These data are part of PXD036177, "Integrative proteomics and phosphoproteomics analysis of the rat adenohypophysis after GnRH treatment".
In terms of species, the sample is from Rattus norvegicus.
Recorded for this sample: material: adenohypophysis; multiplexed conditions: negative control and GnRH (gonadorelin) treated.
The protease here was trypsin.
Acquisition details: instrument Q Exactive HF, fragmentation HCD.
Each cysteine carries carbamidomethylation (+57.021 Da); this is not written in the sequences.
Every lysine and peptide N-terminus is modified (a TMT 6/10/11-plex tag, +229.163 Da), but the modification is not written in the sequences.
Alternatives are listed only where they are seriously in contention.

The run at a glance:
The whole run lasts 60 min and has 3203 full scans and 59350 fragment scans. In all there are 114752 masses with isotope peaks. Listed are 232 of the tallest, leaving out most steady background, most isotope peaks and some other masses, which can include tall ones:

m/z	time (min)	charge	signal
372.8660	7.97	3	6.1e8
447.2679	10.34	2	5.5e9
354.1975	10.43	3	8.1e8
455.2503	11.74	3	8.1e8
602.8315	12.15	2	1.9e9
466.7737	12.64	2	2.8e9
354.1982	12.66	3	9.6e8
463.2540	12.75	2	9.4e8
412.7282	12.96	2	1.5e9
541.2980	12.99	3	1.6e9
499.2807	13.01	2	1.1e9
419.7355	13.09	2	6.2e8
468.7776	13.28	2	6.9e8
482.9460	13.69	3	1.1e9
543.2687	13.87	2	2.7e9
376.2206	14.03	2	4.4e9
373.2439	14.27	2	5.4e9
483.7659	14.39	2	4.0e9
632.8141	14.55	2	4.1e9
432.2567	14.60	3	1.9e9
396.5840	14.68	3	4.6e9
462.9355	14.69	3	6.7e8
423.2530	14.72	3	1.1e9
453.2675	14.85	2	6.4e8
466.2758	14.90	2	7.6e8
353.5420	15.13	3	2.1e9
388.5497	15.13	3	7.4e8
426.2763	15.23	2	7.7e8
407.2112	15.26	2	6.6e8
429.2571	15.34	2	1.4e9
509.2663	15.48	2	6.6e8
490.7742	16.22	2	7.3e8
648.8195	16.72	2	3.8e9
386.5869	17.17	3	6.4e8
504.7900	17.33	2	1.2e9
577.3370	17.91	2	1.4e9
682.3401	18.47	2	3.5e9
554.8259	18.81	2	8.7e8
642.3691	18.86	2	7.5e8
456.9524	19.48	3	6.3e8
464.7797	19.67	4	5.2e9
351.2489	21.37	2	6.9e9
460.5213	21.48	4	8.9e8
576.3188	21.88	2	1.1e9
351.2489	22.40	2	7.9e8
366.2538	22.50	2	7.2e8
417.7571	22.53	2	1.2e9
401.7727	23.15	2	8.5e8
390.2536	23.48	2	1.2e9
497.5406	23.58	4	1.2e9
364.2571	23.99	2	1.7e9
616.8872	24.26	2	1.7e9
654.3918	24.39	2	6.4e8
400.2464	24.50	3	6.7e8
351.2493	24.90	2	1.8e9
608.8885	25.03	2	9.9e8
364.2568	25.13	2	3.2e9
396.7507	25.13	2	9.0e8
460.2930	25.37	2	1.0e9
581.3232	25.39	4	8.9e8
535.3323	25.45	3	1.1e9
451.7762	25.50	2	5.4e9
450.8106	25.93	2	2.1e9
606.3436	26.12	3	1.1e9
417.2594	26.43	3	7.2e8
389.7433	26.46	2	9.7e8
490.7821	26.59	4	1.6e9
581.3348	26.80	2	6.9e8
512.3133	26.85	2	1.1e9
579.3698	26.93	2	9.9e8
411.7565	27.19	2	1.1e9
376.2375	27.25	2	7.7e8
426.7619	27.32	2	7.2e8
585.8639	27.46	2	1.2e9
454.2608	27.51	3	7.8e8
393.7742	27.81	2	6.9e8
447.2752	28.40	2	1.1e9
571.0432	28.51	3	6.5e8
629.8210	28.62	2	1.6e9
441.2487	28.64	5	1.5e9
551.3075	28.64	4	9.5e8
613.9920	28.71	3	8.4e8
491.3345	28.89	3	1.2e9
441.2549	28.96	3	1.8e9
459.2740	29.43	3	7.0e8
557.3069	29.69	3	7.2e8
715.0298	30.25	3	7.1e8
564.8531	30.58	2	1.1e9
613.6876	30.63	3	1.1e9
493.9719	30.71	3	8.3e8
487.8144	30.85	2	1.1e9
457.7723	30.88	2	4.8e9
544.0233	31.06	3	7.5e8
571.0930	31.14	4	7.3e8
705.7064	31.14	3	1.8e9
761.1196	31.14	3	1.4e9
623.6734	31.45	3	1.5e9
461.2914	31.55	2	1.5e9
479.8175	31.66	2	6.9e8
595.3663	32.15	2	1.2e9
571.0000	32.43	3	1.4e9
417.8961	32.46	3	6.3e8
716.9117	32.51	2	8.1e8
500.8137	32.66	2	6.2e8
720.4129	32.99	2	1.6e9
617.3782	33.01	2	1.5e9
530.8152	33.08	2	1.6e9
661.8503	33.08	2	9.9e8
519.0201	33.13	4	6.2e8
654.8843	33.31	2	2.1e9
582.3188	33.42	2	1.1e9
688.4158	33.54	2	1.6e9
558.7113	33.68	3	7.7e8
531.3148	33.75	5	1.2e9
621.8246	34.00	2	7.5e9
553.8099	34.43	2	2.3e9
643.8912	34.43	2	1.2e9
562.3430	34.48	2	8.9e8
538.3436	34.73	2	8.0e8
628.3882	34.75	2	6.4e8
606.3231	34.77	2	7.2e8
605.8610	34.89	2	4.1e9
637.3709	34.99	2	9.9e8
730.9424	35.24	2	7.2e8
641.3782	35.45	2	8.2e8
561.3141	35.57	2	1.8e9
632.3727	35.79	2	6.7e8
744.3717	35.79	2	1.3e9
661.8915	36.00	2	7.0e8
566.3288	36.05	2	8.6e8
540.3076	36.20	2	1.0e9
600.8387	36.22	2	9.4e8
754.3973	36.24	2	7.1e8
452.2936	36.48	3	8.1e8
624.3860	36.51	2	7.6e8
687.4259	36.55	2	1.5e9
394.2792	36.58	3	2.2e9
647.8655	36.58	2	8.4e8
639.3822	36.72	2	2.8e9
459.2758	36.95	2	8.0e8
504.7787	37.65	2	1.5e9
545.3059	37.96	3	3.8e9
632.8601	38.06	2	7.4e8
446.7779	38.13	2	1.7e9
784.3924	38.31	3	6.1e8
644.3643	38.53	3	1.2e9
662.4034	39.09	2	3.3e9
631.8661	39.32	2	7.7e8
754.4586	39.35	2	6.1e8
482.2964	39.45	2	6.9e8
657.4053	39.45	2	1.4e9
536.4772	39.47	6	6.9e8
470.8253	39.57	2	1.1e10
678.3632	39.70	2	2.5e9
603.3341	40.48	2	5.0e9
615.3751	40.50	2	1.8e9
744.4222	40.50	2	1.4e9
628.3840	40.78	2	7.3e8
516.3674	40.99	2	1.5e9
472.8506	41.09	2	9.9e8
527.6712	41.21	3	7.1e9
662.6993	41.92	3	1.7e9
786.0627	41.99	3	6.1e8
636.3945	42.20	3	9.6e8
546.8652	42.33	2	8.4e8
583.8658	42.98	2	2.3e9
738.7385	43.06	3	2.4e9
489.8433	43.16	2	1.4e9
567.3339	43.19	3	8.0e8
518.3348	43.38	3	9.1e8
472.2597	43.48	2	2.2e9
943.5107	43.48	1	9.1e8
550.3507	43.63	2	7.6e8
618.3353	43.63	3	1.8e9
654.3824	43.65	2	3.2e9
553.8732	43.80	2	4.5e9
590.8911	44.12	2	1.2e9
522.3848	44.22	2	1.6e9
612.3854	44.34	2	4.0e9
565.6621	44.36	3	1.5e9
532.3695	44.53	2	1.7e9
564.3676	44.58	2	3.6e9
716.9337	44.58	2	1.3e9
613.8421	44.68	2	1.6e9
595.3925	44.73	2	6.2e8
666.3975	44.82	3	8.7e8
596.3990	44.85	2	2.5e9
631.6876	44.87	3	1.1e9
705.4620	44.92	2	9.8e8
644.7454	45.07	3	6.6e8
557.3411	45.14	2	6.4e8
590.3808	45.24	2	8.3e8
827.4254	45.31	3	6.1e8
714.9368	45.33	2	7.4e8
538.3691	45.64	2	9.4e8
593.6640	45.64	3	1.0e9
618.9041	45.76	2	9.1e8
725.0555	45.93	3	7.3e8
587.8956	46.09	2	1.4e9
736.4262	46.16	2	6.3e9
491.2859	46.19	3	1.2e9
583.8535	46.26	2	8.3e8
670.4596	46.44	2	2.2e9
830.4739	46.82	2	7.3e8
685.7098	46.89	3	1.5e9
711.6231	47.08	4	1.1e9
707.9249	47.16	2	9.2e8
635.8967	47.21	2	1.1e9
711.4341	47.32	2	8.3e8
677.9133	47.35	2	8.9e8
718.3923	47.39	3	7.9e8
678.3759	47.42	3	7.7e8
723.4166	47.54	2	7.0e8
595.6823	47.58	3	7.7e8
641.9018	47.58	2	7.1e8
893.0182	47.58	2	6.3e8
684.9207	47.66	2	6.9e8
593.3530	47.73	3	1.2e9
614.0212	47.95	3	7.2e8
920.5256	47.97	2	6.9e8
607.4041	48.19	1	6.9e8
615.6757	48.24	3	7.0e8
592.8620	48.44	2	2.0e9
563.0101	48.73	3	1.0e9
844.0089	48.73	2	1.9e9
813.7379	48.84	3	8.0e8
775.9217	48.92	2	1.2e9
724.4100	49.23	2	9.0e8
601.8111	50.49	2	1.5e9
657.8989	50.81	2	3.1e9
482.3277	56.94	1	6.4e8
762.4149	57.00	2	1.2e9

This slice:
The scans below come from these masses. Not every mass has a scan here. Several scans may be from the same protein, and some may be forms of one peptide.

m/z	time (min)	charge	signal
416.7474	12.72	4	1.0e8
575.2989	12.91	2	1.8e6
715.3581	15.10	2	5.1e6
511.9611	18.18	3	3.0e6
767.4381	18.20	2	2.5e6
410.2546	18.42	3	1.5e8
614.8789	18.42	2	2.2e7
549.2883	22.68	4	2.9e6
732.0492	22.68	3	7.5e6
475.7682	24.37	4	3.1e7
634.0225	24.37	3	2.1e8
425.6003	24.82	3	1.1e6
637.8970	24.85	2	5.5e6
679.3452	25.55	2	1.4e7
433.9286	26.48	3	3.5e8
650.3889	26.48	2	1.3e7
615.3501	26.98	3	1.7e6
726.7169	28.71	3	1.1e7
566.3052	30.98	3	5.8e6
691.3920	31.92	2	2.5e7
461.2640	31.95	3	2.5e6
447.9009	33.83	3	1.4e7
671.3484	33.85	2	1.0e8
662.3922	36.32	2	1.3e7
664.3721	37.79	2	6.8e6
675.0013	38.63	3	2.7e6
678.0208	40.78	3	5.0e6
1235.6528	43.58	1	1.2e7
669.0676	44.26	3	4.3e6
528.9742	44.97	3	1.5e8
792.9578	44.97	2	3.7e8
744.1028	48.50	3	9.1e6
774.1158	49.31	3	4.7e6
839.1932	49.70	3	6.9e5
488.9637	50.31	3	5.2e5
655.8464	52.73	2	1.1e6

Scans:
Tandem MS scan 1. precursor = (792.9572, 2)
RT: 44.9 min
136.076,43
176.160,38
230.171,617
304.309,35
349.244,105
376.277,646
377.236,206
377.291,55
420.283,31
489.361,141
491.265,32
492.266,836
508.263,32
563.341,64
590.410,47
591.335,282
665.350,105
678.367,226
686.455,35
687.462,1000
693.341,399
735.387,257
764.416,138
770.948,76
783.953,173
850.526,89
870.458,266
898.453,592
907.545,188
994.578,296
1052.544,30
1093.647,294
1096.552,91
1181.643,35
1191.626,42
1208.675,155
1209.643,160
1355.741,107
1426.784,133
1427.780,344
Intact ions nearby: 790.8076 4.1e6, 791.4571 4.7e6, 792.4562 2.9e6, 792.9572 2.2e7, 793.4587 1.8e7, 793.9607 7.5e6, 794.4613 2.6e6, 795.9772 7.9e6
Sequences that fit: {"FDVSGYPTIK": "50%", "FDVSGYPTLK": "50%"}
The sequence fits with Ile and with Leu.
Source protein: Protein disulfide-isomerase A4 (Pdia4, P38659)
Fragment assignments, assuming the first: y(1) 376.277, y(2) 489.361, y(3) 590.410, y(4) 687.462, y(5) 850.526, y(6) 907.545, y(7) 994.578, y(8) 1093.647, y(9) 1208.675, b(1) 377.236, b(2) 492.266, b(3) 591.335, b(4) 678.367, b(5) 735.387, b(6) 898.453, b(8) 1096.552, b(9) 1209.643, b(9)-H2O 1191.626, a(1) 349.244, a(3) 563.341, a(6) 870.458, a(9) 1181.643, parent-H2O 2+ 783.953, imm. Y 136.076, whole tag 230.171

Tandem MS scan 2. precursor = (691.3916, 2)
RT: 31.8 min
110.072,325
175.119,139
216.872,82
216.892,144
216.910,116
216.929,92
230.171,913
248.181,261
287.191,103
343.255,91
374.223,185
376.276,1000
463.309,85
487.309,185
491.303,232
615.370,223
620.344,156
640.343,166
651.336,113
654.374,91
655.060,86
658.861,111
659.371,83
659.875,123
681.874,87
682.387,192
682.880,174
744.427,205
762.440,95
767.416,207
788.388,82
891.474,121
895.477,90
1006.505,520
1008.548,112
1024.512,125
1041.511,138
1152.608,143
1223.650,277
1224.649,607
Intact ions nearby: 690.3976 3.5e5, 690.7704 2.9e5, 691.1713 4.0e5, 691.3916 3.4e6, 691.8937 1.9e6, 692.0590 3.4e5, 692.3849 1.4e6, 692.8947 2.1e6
Sequences that fit: {"GSLQFEDK": "99%"}
Source protein: Cullin-5 (Cul5, Q9JJ31)
Fragment assignments: y(1) 376.276, y(2) 491.303, y(3) 620.344, y(4) 767.416, y(5) 895.477, y(6) 1008.548, b(1) 287.191, b(2) 374.223, b(3) 487.309, b(4) 615.370, b(5) 762.440, b(6) 891.474, b(7) 1006.505, b(5)-H2O 744.427, parent-H2O 2+ 682.387, parent-NH3 2+ 682.880, whole tag 230.171

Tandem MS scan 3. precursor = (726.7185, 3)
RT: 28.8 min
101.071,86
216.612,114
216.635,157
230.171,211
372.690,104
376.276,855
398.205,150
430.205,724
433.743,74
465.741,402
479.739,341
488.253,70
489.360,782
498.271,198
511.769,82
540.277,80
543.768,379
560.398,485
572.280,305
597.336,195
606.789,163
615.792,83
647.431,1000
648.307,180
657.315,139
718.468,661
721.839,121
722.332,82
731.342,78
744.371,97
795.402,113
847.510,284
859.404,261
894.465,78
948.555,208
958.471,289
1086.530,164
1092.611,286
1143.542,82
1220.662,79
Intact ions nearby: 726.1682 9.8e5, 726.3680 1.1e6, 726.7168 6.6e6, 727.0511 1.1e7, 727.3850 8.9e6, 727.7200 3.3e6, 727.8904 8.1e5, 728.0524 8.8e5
Sequences that fit: {"MHVM[Oxidation]DVQGSTEASAIK": "99%"}
Source protein: Protein disulfide-isomerase A4 (Pdia4, P38659)
Fragment assignments: y(1) 376.276, y(2) 489.360, y(3) 560.398, y(4) 647.431, y(5) 718.468, y(6) 847.510, y(7) 948.555, y(9) 1092.611, y(10) 1220.662, b(2) 498.271, b(3) 597.336, b(4) 744.371, b(4) 2+ 372.690, b(5) 859.404, b(5) 2+ 430.205, b(6) 958.471, b(6) 2+ 479.739, b(7) 1086.530, b(7) 2+ 543.768, b(8) 1143.542, b(8) 2+ 572.280, b(9) 2+ 615.792, b(5)-CH4SO 795.402, b(9)-H2O 2+ 606.789, b(10)-H2O 2+ 657.315, b(11)-H2O 2+ 721.839, b(11)-NH3 2+ 722.332, imm. Q 101.071, whole tag 230.171

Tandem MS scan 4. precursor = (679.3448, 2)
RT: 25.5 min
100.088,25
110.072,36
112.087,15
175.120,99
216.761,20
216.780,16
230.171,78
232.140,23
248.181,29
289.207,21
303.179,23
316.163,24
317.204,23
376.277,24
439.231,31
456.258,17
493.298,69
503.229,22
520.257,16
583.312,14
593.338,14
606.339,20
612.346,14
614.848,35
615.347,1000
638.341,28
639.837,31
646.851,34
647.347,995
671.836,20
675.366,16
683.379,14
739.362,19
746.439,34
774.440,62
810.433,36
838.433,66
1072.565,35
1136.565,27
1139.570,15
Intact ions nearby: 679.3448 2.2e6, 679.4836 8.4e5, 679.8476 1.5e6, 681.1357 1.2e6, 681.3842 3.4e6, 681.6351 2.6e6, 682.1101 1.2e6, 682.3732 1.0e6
Sequences that fit: {"SM[Oxidation]FAGVPTM[Oxidation]R": "90%"}
Source protein: Surfeit locus protein 1 (Surf4, A0A8L2UMZ7)
Fragment assignments: y(1) 175.120, y(4) 520.257, b(1) 317.204, b(5) 739.362, b(6) 838.433, y(4)-CH4SO 456.258, y(4)-NH3 503.229, y(6)-CH4SO 612.346, b(5)-CH4SO 675.366, b(6)-CH4SO 774.440, a(1) 289.207, a(3) 583.312, parent-CH4SO 2+ 647.347, imm. R-NH3 112.087, whole tag 230.171

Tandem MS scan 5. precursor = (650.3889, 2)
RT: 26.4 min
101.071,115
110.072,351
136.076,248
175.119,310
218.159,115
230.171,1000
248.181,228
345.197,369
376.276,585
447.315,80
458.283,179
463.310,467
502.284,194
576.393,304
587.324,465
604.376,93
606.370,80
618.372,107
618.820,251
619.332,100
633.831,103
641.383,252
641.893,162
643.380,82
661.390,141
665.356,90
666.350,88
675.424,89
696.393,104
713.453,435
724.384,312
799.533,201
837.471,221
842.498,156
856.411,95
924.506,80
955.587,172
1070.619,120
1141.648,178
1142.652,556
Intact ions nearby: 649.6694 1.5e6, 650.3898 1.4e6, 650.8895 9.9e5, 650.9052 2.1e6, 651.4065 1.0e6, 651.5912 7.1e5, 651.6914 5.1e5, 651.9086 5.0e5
Sequences that fit: {"DLEHLSK": "99%"}
Source protein: Protein disulfide-isomerase A4 (Pdia4, P38659)
Fragment assignments: y(1) 376.276, y(2) 463.310, y(3) 576.393, y(4) 713.453, y(5) 842.498, y(6) 955.587, b(1) 345.197, b(2) 458.283, b(3) 587.324, b(4) 724.384, b(5) 837.471, b(6) 924.506, a(4) 696.393, parent-H2O 2+ 641.383, imm. H 110.072, whole tag 230.171

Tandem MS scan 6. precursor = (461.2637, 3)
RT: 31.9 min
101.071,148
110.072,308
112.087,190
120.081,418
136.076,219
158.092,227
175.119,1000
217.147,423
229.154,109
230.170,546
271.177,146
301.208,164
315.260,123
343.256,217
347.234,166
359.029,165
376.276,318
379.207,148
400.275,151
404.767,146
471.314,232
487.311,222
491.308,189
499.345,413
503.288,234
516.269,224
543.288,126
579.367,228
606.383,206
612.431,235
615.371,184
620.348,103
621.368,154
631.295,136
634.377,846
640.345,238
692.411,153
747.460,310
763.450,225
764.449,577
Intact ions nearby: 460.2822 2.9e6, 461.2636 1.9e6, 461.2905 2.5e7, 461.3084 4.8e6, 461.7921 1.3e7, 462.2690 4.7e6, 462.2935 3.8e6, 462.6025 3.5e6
The same neutral mass as scan 2, at another charge and at about the same time. The peaks in common include that scan's b(3), b(4), y(1), y(2) and y(3).
Sequences that fit: {"GSLQFEDK": "90%"}
Source protein: Cullin-5 (Cul5, Q9JJ31)
Fragment assignments: y(1) 376.276, y(2) 491.308, y(3) 620.348, b(3) 487.311, b(4) 615.371, imm. Q 101.071, imm. F 120.081, whole tag 230.170

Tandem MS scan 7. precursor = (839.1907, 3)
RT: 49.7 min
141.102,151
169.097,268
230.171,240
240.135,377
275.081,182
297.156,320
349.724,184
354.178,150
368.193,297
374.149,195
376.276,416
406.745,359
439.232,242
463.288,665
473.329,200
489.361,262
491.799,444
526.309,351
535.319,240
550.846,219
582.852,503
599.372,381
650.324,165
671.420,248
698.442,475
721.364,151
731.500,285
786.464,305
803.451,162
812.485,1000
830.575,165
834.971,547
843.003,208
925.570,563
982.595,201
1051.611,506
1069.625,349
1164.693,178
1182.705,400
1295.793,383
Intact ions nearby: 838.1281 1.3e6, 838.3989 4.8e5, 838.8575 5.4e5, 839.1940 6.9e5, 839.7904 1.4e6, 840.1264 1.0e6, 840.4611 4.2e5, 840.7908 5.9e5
Sequences that fit: {"KISNAQLQTELVEILK at M+1": "90%"}
Source protein: Cullin-5 (Cul5, Q9JJ31)
Fragment assignments: y(1) 376.276, y(2) 489.361, b(6) 2+ 550.846, b(8) 2+ 671.420, b(10) 2+ 786.464, b(11) 2+ 843.003, whole tag 230.171

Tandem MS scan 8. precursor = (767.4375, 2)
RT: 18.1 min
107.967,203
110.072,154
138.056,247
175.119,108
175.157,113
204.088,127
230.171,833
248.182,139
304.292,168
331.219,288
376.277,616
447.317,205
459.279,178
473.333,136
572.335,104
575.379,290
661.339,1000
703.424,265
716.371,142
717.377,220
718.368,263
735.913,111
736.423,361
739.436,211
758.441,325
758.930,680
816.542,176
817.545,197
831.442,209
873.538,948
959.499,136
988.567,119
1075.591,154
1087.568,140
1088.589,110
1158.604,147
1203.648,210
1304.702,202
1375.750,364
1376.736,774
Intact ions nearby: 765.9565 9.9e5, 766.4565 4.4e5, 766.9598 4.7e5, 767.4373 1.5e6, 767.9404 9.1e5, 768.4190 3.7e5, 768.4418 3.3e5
Sequences that fit: {"TQSDGIQQAK": "99%"}
Source protein: Protein cereblon (Crbn, Q56AP7)
Fragment assignments: y(1) 376.277, y(2) 447.317, y(3) 575.379, y(4) 703.424, y(6) 873.538, y(7) 988.567, y(8) 1075.591, y(9) 1203.648, b(1) 331.219, b(2) 459.279, b(4) 661.339, b(5) 718.368, b(6) 831.442, b(7) 959.499, b(8) 1087.568, b(9) 1158.604, parent-H2O 2+ 758.441, parent-NH3 2+ 758.930, whole tag 230.171

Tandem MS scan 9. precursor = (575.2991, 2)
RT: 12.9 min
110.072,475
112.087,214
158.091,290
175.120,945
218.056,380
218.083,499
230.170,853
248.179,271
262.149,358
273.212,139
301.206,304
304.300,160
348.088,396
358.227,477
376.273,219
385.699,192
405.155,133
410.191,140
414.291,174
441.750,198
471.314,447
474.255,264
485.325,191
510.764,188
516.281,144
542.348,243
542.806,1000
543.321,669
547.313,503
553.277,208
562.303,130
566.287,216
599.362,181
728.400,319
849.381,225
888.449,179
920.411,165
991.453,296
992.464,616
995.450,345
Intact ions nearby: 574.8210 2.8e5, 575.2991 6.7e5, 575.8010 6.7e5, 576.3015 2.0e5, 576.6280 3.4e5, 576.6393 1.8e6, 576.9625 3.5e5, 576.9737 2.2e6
Sequences that fit: {"ALANECSR": "99%"}
Source protein: ATPase family AAA domain-containing protein 2 (Atad2, A0A8I5ZNS1)
Fragment assignments: y(1) 175.120, y(2) 262.149, y(7) 849.381, b(1) 301.206, b(2) 414.291, b(3) 485.325, b(4) 599.362, b(5) 728.400, b(6) 888.449, y(1)-NH3 158.091, y(3)-NH3 405.155, a(1) 273.212, parent-H2O 2+ 566.287, imm. R-NH3 112.087, whole tag 230.170

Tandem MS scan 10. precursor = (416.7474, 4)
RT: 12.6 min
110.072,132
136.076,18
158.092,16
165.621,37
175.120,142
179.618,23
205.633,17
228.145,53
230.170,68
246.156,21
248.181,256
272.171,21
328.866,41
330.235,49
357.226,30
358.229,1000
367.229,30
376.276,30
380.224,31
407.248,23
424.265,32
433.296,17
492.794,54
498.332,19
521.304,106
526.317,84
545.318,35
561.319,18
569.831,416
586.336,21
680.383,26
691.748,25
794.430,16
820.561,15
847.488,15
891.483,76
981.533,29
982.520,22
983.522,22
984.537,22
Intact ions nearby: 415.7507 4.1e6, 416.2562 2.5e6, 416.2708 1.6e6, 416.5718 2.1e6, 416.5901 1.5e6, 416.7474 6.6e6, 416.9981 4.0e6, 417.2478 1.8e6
Sequences that fit: unknown

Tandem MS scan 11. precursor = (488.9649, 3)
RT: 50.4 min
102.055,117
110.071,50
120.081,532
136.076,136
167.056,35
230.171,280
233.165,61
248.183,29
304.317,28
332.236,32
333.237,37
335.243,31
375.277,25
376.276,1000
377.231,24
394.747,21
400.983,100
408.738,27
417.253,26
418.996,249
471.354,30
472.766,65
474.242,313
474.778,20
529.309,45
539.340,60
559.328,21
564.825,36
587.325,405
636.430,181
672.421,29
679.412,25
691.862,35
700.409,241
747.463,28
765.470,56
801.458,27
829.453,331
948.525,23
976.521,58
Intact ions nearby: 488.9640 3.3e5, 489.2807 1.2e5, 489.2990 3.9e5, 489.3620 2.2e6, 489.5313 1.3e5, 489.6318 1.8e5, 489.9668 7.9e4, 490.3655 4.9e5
Sequences that fit: {"EDILEFIK": "98%"}
Source protein: Cullin-5 (Cul5, Q9JJ31)
Fragment assignments: y(1) 376.276, y(3) 636.430, y(4) 765.470, b(2) 474.242, b(3) 587.325, b(4) 700.409, b(5) 829.453, b(6) 976.521, y(4)-H2O 747.463, a(3) 559.328, a(5) 801.458, a(6) 948.525, imm. E 102.055, imm. F 120.081, whole tag 230.171

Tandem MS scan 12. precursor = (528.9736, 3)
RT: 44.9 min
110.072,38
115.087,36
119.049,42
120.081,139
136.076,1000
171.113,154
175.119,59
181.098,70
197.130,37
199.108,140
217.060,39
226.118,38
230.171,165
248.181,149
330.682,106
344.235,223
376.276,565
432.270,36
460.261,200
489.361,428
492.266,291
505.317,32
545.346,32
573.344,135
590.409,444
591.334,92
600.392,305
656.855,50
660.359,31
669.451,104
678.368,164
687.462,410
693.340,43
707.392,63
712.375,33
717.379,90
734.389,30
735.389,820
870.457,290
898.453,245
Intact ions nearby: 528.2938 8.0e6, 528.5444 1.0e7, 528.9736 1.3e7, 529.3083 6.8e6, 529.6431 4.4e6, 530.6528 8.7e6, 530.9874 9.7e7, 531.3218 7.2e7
Sequences that fit: {"FDVSGYPTIK": "50%", "FDVSGYPTLK": "50%"}
The sequence fits with Ile and with Leu.
Source protein: Protein disulfide-isomerase A4 (Pdia4, P38659)
Fragment assignments, assuming the first: y(1) 376.276, y(2) 489.361, y(3) 590.409, y(4) 687.462, y(4) 2+ 344.235, b(2) 492.266, b(3) 591.334, b(4) 678.368, b(5) 735.389, b(6) 898.453, y(4)-H2O 669.451, b(4)-H2O 660.359, b(5)-H2O 717.379, a(5) 707.392, a(6) 870.457, internal PT-CO 171.113, internal PT-H2O 181.098, internal PT 199.108, imm. F 120.081, imm. Y 136.076, whole tag 230.171

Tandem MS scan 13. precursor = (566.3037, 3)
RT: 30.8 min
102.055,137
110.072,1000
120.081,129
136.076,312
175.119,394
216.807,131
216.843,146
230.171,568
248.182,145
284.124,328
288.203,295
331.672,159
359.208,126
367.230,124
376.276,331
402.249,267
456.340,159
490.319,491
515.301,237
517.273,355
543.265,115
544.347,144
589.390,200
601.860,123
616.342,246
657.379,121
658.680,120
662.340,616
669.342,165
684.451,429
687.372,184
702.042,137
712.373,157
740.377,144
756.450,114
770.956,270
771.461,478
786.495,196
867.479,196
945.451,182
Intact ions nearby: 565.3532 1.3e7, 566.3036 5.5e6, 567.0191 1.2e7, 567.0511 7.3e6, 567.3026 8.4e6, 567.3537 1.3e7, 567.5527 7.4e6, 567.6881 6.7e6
Sequences that fit: {"EVGM[Oxidation]PADYVNK": "99%"}
Source protein: Cullin-5 (Cul5, Q9JJ31)
Fragment assignments: y(1) 376.276, y(2) 490.319, y(3) 589.390, y(5) 867.479, b(1) 359.208, b(3) 515.301, b(4) 662.340, b(7) 945.451, internal PAD 284.124, imm. E 102.055, imm. Y 136.076, whole tag 230.171

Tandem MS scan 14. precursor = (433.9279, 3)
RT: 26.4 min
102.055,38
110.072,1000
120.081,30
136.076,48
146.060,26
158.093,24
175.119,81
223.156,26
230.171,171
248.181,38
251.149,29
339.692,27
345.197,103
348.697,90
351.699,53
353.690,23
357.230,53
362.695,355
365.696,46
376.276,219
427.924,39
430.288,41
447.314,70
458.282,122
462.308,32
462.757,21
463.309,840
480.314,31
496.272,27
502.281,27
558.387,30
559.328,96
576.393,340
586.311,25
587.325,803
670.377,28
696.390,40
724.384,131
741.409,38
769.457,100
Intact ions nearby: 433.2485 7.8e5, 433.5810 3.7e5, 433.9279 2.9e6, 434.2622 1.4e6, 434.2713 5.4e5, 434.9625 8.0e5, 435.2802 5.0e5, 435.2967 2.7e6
Same neutral mass as scan 5, in a different charge state and at about the same time. Shared peaks include that scan's b(1), b(2), b(3), b(4), y(1), y(2) and y(3).
Sequences that fit: {"DLEHLSK": "99%"}
Source protein: Protein disulfide-isomerase A4 (Pdia4, P38659)
Fragment assignments: y(1) 376.276, y(2) 463.309, y(3) 576.393, y(4) 2+ 357.230, b(1) 345.197, b(2) 458.282, b(3) 587.325, b(4) 724.384, b(4) 2+ 362.695, b(6) 2+ 462.757, y(3)-H2O 558.387, b(4)-H2O 2+ 353.690, a(2) 430.288, a(3) 559.328, a(4) 696.390, parent-H2O 3+ 427.924, internal HL-CO 223.156, internal HL 251.149, imm. E 102.055, imm. H 110.072, whole tag 230.171

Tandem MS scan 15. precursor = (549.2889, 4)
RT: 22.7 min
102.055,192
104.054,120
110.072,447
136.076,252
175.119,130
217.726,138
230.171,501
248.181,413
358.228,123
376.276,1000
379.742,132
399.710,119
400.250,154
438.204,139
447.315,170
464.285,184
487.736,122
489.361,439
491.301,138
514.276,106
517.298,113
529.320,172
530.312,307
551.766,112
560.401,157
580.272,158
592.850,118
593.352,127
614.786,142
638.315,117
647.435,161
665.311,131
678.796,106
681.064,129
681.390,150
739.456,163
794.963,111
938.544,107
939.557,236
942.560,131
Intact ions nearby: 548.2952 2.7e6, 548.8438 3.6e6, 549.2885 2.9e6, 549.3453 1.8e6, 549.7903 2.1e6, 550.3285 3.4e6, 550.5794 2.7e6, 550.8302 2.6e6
Against scan 3, the neutral mass is about 15.99 Da heavier. Shared peaks include that scan's y(1), y(2), y(3) and y(4). Shifted by that mass, divided by the ion's charge: scan 3's b(5) 2+ to 438.204, b(6) 2+ to 487.736, b(7) 2+ to 551.766, b(8) 2+ to 580.272.
Sequences that fit: {"M[Oxidation]HVM[Oxidation]DVQGSTEASAIK": "99%"}
Source protein: Protein disulfide-isomerase A4 (Pdia4, P38659)
Fragment assignments: y(1) 376.276, y(2) 489.361, y(3) 560.401, y(4) 647.435, b(5) 2+ 438.204, b(6) 2+ 487.736, b(7) 2+ 551.766, b(8) 2+ 580.272, b(9)-H2O 2+ 614.786, b(10)-H2O 2+ 665.311, imm. E 102.055, imm. M 104.054, imm. H 110.072, whole tag 230.171

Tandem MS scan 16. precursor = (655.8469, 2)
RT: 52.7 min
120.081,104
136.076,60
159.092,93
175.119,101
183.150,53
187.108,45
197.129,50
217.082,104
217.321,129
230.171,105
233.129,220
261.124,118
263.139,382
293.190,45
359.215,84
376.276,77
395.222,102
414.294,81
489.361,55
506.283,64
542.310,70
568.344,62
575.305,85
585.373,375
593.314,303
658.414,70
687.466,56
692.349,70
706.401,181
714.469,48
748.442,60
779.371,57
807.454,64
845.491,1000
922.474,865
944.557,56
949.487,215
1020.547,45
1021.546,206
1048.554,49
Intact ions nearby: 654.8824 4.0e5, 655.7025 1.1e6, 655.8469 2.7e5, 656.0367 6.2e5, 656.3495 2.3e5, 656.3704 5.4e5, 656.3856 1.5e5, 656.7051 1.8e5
Sequences that fit: {"EFADSLGVPF": "99%"}
Source protein: Ras-related protein Rab-1B (Rab1b, P10536)
Fragment assignments: y(2) 263.139, b(1) 359.215, b(2) 506.283, b(4) 692.349, b(5) 779.371, b(7) 949.487, b(8) 1048.554, imm. F 120.081, whole tag 230.171

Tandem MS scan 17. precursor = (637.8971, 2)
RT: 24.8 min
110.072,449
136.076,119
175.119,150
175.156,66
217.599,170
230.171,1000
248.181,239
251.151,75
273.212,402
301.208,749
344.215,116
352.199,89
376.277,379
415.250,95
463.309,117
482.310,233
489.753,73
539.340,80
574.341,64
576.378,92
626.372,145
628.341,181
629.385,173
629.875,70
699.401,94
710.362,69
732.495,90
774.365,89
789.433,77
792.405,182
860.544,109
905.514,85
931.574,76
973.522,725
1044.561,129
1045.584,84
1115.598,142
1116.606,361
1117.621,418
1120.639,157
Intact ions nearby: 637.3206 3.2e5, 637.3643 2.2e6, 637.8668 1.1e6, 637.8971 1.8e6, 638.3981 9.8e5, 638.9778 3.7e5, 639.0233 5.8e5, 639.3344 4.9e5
Sequences that fit: {"NAGAGVISK": "99%"}
Source protein: 60S ribosomal export protein NMD3 (Nmd3, F6PUQ7)
Fragment assignments: y(1) 376.277, y(2) 463.309, y(7) 860.544, y(8) 931.574, b(1) 344.215, b(2) 415.250, b(6) 699.401, parent-NH3 2+ 629.385, whole tag 230.171

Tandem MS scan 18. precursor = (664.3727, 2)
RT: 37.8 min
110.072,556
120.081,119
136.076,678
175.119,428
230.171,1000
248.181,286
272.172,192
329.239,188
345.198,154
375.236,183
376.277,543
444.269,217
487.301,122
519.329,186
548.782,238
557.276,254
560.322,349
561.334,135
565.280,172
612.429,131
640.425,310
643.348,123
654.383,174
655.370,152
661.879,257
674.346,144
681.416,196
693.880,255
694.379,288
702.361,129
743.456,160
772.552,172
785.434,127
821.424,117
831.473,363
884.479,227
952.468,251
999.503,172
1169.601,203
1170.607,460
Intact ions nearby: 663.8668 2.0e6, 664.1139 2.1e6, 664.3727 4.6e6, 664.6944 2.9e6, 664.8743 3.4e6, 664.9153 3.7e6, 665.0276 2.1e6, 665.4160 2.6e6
Sequences that fit: {"VN[Deamidated]TEFMK": "99%"}
Source protein: Tripeptidyl-peptidase 1 (Tpp1, Q9EQV6)
Fragment assignments: y(1) 376.277, y(3) 654.383, y(5) 884.479, y(6) 999.503, b(1) 329.239, b(2) 444.269, b(4) 674.346, b(5) 821.424, b(6) 952.468, parent-H2O 2+ 655.370, imm. F 120.081, whole tag 230.171

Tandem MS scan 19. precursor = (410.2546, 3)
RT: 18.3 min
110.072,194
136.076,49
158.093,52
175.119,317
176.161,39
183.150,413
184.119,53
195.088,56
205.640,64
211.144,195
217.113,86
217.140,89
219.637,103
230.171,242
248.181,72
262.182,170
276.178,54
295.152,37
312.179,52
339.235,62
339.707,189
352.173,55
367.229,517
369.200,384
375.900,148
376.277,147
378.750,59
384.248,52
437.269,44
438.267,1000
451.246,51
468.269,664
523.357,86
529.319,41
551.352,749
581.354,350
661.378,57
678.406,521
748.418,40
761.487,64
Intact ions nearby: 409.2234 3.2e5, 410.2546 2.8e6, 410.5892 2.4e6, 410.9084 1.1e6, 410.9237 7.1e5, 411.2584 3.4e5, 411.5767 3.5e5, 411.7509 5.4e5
Sequences that fit: {"HALPLVGHR": "99%"}
Source protein: Protein disulfide-isomerase A4 (Pdia4, P38659)
Fragment assignments: y(1) 175.119, y(2) 312.179, y(3) 369.200, y(4) 468.269, y(5) 581.354, y(6) 678.406, y(6) 2+ 339.707, b(1) 367.229, b(1) 2+ 184.119, b(2) 438.267, b(2) 2+ 219.637, b(3) 551.352, b(3) 2+ 276.178, b(5) 761.487, y(1)-NH3 158.093, y(2)-NH3 295.152, y(3)-NH3 352.173, y(4)-NH3 451.246, y(6)-NH3 661.378, a(1) 339.235, a(3) 523.357, internal LP-CO 183.150, internal GH 195.088, internal LP 211.144, imm. H 110.072, whole tag 230.171

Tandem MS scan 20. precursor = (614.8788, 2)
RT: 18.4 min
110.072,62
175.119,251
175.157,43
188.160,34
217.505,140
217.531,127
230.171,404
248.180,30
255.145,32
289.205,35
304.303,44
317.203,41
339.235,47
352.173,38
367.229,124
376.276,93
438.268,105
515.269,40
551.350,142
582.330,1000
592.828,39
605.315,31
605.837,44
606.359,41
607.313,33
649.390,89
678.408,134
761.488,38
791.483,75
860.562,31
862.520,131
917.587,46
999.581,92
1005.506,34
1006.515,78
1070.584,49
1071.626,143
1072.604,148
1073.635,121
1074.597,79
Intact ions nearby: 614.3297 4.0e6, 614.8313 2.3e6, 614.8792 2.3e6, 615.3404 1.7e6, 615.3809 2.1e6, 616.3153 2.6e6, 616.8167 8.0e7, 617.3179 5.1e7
The same neutral mass as scan 19, in a different charge state and at about the same time. Recurring here: that scan's b(1), b(2), b(3), b(5), y(1) and y(6).
Sequences that fit: {"HALPLVGHR": "99%"}
Source protein: Protein disulfide-isomerase A4 (Pdia4, P38659)
Fragment assignments: y(1) 175.119, y(6) 678.408, y(7) 791.483, y(8) 862.520, b(1) 367.229, b(2) 438.268, b(3) 551.350, b(5) 761.488, b(6) 860.562, b(7) 917.587, y(3)-NH3 352.173, a(1) 339.235, parent-NH3 2+ 606.359, imm. H 110.072, whole tag 230.171

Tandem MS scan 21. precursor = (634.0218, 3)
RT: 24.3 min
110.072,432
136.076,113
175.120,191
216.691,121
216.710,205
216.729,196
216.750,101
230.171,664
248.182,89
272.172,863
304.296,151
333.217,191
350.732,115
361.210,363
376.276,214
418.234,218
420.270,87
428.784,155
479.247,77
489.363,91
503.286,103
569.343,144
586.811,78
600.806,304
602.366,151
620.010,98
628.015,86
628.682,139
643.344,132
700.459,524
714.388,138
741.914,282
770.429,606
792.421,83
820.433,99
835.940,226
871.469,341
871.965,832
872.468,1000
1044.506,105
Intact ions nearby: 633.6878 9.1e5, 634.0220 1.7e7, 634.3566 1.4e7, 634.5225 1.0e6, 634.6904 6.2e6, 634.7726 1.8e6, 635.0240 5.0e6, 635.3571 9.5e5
Sequences that fit: {"MGPGAASGGERPNLK": "99%"}
Source protein: Ras-related protein Rab-1B (Rab1b, P10536)
Fragment assignments: y(1) 376.276, y(2) 489.363, y(4) 700.459, y(4) 2+ 350.732, y(5) 2+ 428.784, y(13) 2+ 741.914, y(14) 2+ 770.429, b(1) 361.210, b(2) 418.234, b(5) 643.344, b(6) 714.388, b(10) 1044.506, b(11) 2+ 600.806, y(5)-NH3 2+ 420.270, a(1) 333.217, parent-H2O 3+ 628.015, whole tag 230.171

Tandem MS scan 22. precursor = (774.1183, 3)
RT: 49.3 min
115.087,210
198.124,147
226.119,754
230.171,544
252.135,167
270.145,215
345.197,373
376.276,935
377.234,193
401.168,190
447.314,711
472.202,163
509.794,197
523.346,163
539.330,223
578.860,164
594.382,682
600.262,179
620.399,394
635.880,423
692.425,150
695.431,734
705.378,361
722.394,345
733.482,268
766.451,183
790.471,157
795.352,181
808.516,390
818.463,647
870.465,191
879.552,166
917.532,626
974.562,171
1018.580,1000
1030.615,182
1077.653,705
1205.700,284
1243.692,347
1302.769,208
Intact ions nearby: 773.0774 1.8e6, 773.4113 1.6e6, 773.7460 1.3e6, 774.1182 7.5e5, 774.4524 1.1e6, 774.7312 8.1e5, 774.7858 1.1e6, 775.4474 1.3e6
Sequences that fit: {"FPSSGLVTPQPTALTFAK": "99%"}
Source protein: Lipid droplet-regulating VLDL assembly factor AUP1 (Aup1, A1L134)
Fragment assignments: y(1) 376.276, y(2) 447.314, y(3) 594.382, y(4) 695.431, y(5) 808.516, y(6) 879.552, y(8) 1077.653, y(8) 2+ 539.330, y(10) 1302.769, b(5) 705.378, b(6) 818.463, b(7) 917.532, b(8) 1018.580, b(10) 1243.692, a(6) 790.471, internal PQ-CO 198.124, internal PQ 226.119, internal PTA-H2O 252.135, internal PTA 270.145, whole tag 230.171

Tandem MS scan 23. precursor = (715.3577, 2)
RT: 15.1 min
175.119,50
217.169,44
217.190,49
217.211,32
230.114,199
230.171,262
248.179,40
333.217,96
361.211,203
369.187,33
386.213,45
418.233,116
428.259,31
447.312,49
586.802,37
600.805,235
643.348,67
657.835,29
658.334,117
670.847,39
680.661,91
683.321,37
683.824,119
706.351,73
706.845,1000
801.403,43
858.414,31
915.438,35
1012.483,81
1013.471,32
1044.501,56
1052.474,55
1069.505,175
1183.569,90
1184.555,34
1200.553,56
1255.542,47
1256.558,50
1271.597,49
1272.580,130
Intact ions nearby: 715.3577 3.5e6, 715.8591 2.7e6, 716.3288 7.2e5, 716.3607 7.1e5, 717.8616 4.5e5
Relative to scan 21, the neutral mass is about 470.34 Da lighter. Shared peaks include scan 21's b(1), b(2), b(5), b(10) and b(11) 2+. Moved by the same mass: scan 21's y(4) to 230.114 (y(2) here).
Sequences that fit: {"MGPGAASGGERPN": "99%"}
Source protein: Ras-related protein Rab-1B (Rab1b, P10536)
Fragment assignments: y(2) 230.114, y(3) 386.213, y(9) 858.414, y(11) 1012.483, y(12) 1069.505, b(1) 361.211, b(2) 418.233, b(5) 643.348, b(10) 1044.501, b(11) 2+ 600.805, y(3)-NH3 369.187, y(12)-NH3 1052.474, b(11)-NH3 1183.569, a(1) 333.217, parent-H2O 2+ 706.351, parent-NH3 2+ 706.845, whole tag 230.171

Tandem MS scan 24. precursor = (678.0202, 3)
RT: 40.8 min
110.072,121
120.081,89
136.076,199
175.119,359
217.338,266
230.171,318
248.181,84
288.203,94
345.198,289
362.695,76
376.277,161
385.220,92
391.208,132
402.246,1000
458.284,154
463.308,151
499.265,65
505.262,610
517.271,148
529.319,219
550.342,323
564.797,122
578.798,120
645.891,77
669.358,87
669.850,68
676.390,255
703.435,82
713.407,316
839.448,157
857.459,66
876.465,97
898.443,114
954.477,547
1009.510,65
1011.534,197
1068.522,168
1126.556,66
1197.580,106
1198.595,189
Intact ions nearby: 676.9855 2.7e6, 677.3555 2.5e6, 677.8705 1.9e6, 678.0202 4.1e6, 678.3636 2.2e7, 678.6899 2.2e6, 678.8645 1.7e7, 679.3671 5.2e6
Sequences that fit: {"EIHDGLDFYYSSK": "99%"}
Source protein: 60S ribosomal export protein NMD3 (Nmd3, F6PUQ7)
Fragment assignments: y(1) 376.277, y(2) 463.308, y(3) 550.342, y(4) 713.407, y(5) 876.465, b(4) 2+ 362.695, b(5) 2+ 391.208, b(7) 1009.510, b(7) 2+ 505.262, b(8) 2+ 578.798, imm. H 110.072, imm. F 120.081, imm. Y 136.076, whole tag 230.171
Looks chimeric with: DLAFYNNIR, charge 2, m/z 677.87; its peaks: y(1) 175.119, y(2) 288.203, y(3) 402.246, b(2) 458.284, b(3) 529.319, b(4) 676.390, b(5) 839.448

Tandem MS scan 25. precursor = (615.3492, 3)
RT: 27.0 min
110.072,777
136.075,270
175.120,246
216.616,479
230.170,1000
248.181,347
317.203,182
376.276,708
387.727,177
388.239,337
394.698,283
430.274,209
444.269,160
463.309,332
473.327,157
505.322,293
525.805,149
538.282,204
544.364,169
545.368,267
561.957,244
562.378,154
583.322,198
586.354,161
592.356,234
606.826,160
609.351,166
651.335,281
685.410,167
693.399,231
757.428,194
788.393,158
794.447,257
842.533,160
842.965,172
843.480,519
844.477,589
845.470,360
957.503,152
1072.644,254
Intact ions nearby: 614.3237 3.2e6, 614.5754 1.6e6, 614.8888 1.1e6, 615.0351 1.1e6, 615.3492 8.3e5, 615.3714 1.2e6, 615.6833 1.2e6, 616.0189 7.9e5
Sequences that fit: {"RYPQIYTTSEK": "99%"}
Source protein: ATPase family AAA domain-containing protein 2 (Atad2, A0A8I5ZNS1)
Fragment assignments: y(1) 376.276, y(2) 505.322, y(3) 592.356, y(4) 693.399, y(5) 794.447, y(6) 957.503, b(4) 2+ 387.727, b(5) 2+ 444.269, b(6) 2+ 525.805, b(4)-NH3 757.428, parent-H2O 3+ 609.351, imm. Y 136.075, whole tag 230.170

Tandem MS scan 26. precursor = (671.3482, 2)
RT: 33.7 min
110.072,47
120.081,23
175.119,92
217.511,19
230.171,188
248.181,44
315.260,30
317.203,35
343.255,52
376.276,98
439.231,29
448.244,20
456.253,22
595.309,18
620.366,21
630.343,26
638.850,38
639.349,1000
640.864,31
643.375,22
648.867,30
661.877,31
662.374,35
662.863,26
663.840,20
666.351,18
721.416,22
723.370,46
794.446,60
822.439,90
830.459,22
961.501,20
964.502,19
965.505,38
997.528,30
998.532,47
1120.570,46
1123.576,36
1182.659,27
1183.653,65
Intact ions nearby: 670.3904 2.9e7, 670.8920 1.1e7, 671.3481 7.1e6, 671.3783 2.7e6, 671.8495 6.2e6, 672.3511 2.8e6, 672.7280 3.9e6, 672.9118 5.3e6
Against scan 4, the neutral mass is about 15.99 Da lighter. Shared peaks include scan 4's b(1) and y(1). Moved by the same mass: that scan's b(5) to 723.370, b(6) to 822.439.
Sequences that fit: {"SMFAGVPTM[Oxidation]R": "90%"}
Source protein: Surfeit locus protein 1 (Surf4, A0A8L2UMZ7)
Fragment assignments: y(1) 175.119, b(1) 317.203, b(2) 448.244, b(3) 595.309, b(4) 666.351, b(5) 723.370, b(6) 822.439, y(8)-CH4SO 830.459, y(9)-CH4SO 961.501, a(6) 794.446, parent-CH4SO 2+ 639.349, imm. F 120.081, whole tag 230.171

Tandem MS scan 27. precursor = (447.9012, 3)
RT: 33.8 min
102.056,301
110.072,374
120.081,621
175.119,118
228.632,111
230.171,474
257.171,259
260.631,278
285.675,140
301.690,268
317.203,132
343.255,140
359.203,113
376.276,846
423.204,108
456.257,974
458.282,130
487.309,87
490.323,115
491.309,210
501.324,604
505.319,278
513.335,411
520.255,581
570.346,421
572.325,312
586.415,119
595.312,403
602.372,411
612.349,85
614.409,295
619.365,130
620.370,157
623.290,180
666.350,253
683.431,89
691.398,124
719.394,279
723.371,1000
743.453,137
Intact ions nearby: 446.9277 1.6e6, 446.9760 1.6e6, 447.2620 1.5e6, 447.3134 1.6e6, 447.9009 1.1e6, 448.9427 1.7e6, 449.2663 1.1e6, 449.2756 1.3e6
Same neutral mass as scan 26, at another charge and at about the same time. Shared peaks include that scan's b(1), b(3), b(4), b(5) and y(1).
Sequences that fit: {"SMFAGVPTM[Oxidation]R": "99%"}
Source protein: Surfeit locus protein 1 (Surf4, A0A8L2UMZ7)
Fragment assignments: y(1) 175.119, y(3) 423.204, y(4) 520.255, y(4) 2+ 260.631, b(1) 317.203, b(3) 595.312, b(4) 666.350, b(5) 723.371, y(3)-CH4SO 359.203, y(4)-CH4SO 456.257, y(4)-CH4SO 2+ 228.632, y(6)-CH4SO 612.349, imm. F 120.081, whole tag 230.171

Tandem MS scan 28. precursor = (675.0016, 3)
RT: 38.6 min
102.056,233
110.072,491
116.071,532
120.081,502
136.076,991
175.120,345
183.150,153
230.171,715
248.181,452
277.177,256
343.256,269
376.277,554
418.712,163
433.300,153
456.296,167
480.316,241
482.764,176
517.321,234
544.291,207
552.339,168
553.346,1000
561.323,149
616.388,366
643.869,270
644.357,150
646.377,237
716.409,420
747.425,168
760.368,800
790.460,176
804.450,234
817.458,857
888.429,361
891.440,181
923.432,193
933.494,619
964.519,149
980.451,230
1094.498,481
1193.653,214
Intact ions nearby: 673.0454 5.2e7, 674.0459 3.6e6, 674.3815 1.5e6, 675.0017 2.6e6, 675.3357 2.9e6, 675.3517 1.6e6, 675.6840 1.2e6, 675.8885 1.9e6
Sequences that fit: {"SSIVMGEPISQSSSNSSP": "90%"}
Source protein: Polyribonucleotide nucleotidyltransferase 1, mitochondrial (Pnpt1, G3V6G7)
Fragment assignments: y(1) 116.071, b(3) 517.321, b(4) 616.388, b(5) 747.425, b(6) 804.450, b(7) 933.494, imm. E 102.056, whole tag 230.171

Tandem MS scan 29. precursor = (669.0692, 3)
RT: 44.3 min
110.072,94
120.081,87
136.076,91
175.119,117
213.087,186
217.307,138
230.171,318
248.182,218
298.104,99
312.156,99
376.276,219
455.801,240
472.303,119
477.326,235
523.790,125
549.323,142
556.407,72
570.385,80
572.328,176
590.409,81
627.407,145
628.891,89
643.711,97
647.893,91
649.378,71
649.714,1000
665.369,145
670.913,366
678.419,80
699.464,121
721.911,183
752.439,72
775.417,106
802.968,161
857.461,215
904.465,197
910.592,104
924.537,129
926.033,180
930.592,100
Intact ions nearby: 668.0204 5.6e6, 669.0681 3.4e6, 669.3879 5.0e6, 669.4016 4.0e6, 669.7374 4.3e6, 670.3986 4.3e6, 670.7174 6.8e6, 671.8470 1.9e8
Sequences that fit: {"QLKDEAIVYLAQR": "90%"}
Source protein: F-box/LRR-repeat protein 15 (Fbxl15, D4ABB4)
Fragment assignments: y(1) 175.119, b(4) 2+ 472.303, b(7) 2+ 628.891, b(8) 2+ 678.419, imm. Y 136.076, whole tag 230.171

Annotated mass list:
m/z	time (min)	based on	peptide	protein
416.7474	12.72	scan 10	unknown	-
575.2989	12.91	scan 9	ALANECSR	Atad2
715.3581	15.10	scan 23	MGPGAASGGERPN	Rab1b
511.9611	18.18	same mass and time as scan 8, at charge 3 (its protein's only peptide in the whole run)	TQSDGIQQAK	Crbn (rests on one peptide)
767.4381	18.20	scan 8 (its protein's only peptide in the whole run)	TQSDGIQQAK	Crbn (rests on one peptide)
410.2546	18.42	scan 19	HALPLVGHR	Pdia4
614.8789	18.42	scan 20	HALPLVGHR	Pdia4
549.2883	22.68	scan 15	M[Oxidation]HVM[Oxidation]DVQGSTEASAIK	Pdia4
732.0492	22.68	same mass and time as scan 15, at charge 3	M[Oxidation]HVM[Oxidation]DVQGSTEASAIK	Pdia4
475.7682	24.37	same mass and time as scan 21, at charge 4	MGPGAASGGERPNLK	Rab1b
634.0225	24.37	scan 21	MGPGAASGGERPNLK	Rab1b
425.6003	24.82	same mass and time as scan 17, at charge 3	NAGAGVISK	Nmd3
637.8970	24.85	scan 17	NAGAGVISK	Nmd3
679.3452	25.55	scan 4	SM[Oxidation]FAGVPTM[Oxidation]R	Surf4
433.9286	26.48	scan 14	DLEHLSK	Pdia4
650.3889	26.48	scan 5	DLEHLSK	Pdia4
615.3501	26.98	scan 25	RYPQIYTTSEK	Atad2
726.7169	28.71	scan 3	MHVM[Oxidation]DVQGSTEASAIK	Pdia4
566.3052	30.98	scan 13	EVGM[Oxidation]PADYVNK	Cul5
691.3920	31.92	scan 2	GSLQFEDK	Cul5
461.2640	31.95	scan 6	GSLQFEDK	Cul5
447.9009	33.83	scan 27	SMFAGVPTM[Oxidation]R	Surf4
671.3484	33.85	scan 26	SMFAGVPTM[Oxidation]R	Surf4
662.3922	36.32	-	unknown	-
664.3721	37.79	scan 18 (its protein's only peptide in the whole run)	VN[Deamidated]TEFMK	Tpp1 (rests on one peptide)
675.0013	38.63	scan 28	SSIVMGEPISQSSSNSSP	Pnpt1
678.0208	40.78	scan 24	EIHDGLDFYYSSK	Nmd3
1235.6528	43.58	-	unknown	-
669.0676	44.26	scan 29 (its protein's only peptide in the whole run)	QLKDEAIVYLAQR	Fbxl15 (rests on one peptide)
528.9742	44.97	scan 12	FDVSGYPTIK (I or L uncertain)	Pdia4
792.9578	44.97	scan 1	FDVSGYPTIK (I or L uncertain)	Pdia4
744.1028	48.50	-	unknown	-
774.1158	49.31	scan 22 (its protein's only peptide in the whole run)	FPSSGLVTPQPTALTFAK	Aup1 (rests on one peptide)
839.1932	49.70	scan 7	KISNAQLQTELVEILK at M+1	Cul5
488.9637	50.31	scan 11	EDILEFIK	Cul5
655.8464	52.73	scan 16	EFADSLGVPF	Rab1b

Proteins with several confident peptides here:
- Scans 1, 3, 5, 12, 14, 15, 19 and 20: 4 peptides of Protein disulfide-isomerase A4 (Pdia4, P38659). These scans cover residues 130-139, 369-384, 390-398 and 621-627 of its 643 residues.
- Scans 2, 6, 7, 11 and 13: 4 peptides of Cullin-5 (Cul5, Q9JJ31). These scans cover residues 11-18, 67-74, 482-492 and 728-743 of its 780 residues.
- Scans 9 and 25: 2 peptides of ATPase family AAA domain-containing protein 2 (Atad2, A0A8I5ZNS1). These scans cover residues 464-471 and 639-649 of its 1373 residues.
- Scans 16, 21 and 23: 3 peptides of Ras-related protein Rab-1B (Rab1b, P10536). These scans cover residues 138-147 and 173-187 of its 201 residues.
- Scans 17 and 24: 2 peptides of 60S ribosomal export protein NMD3 (Nmd3, F6PUQ7). These scans cover residues 232-244 and 372-380 of its 545 residues.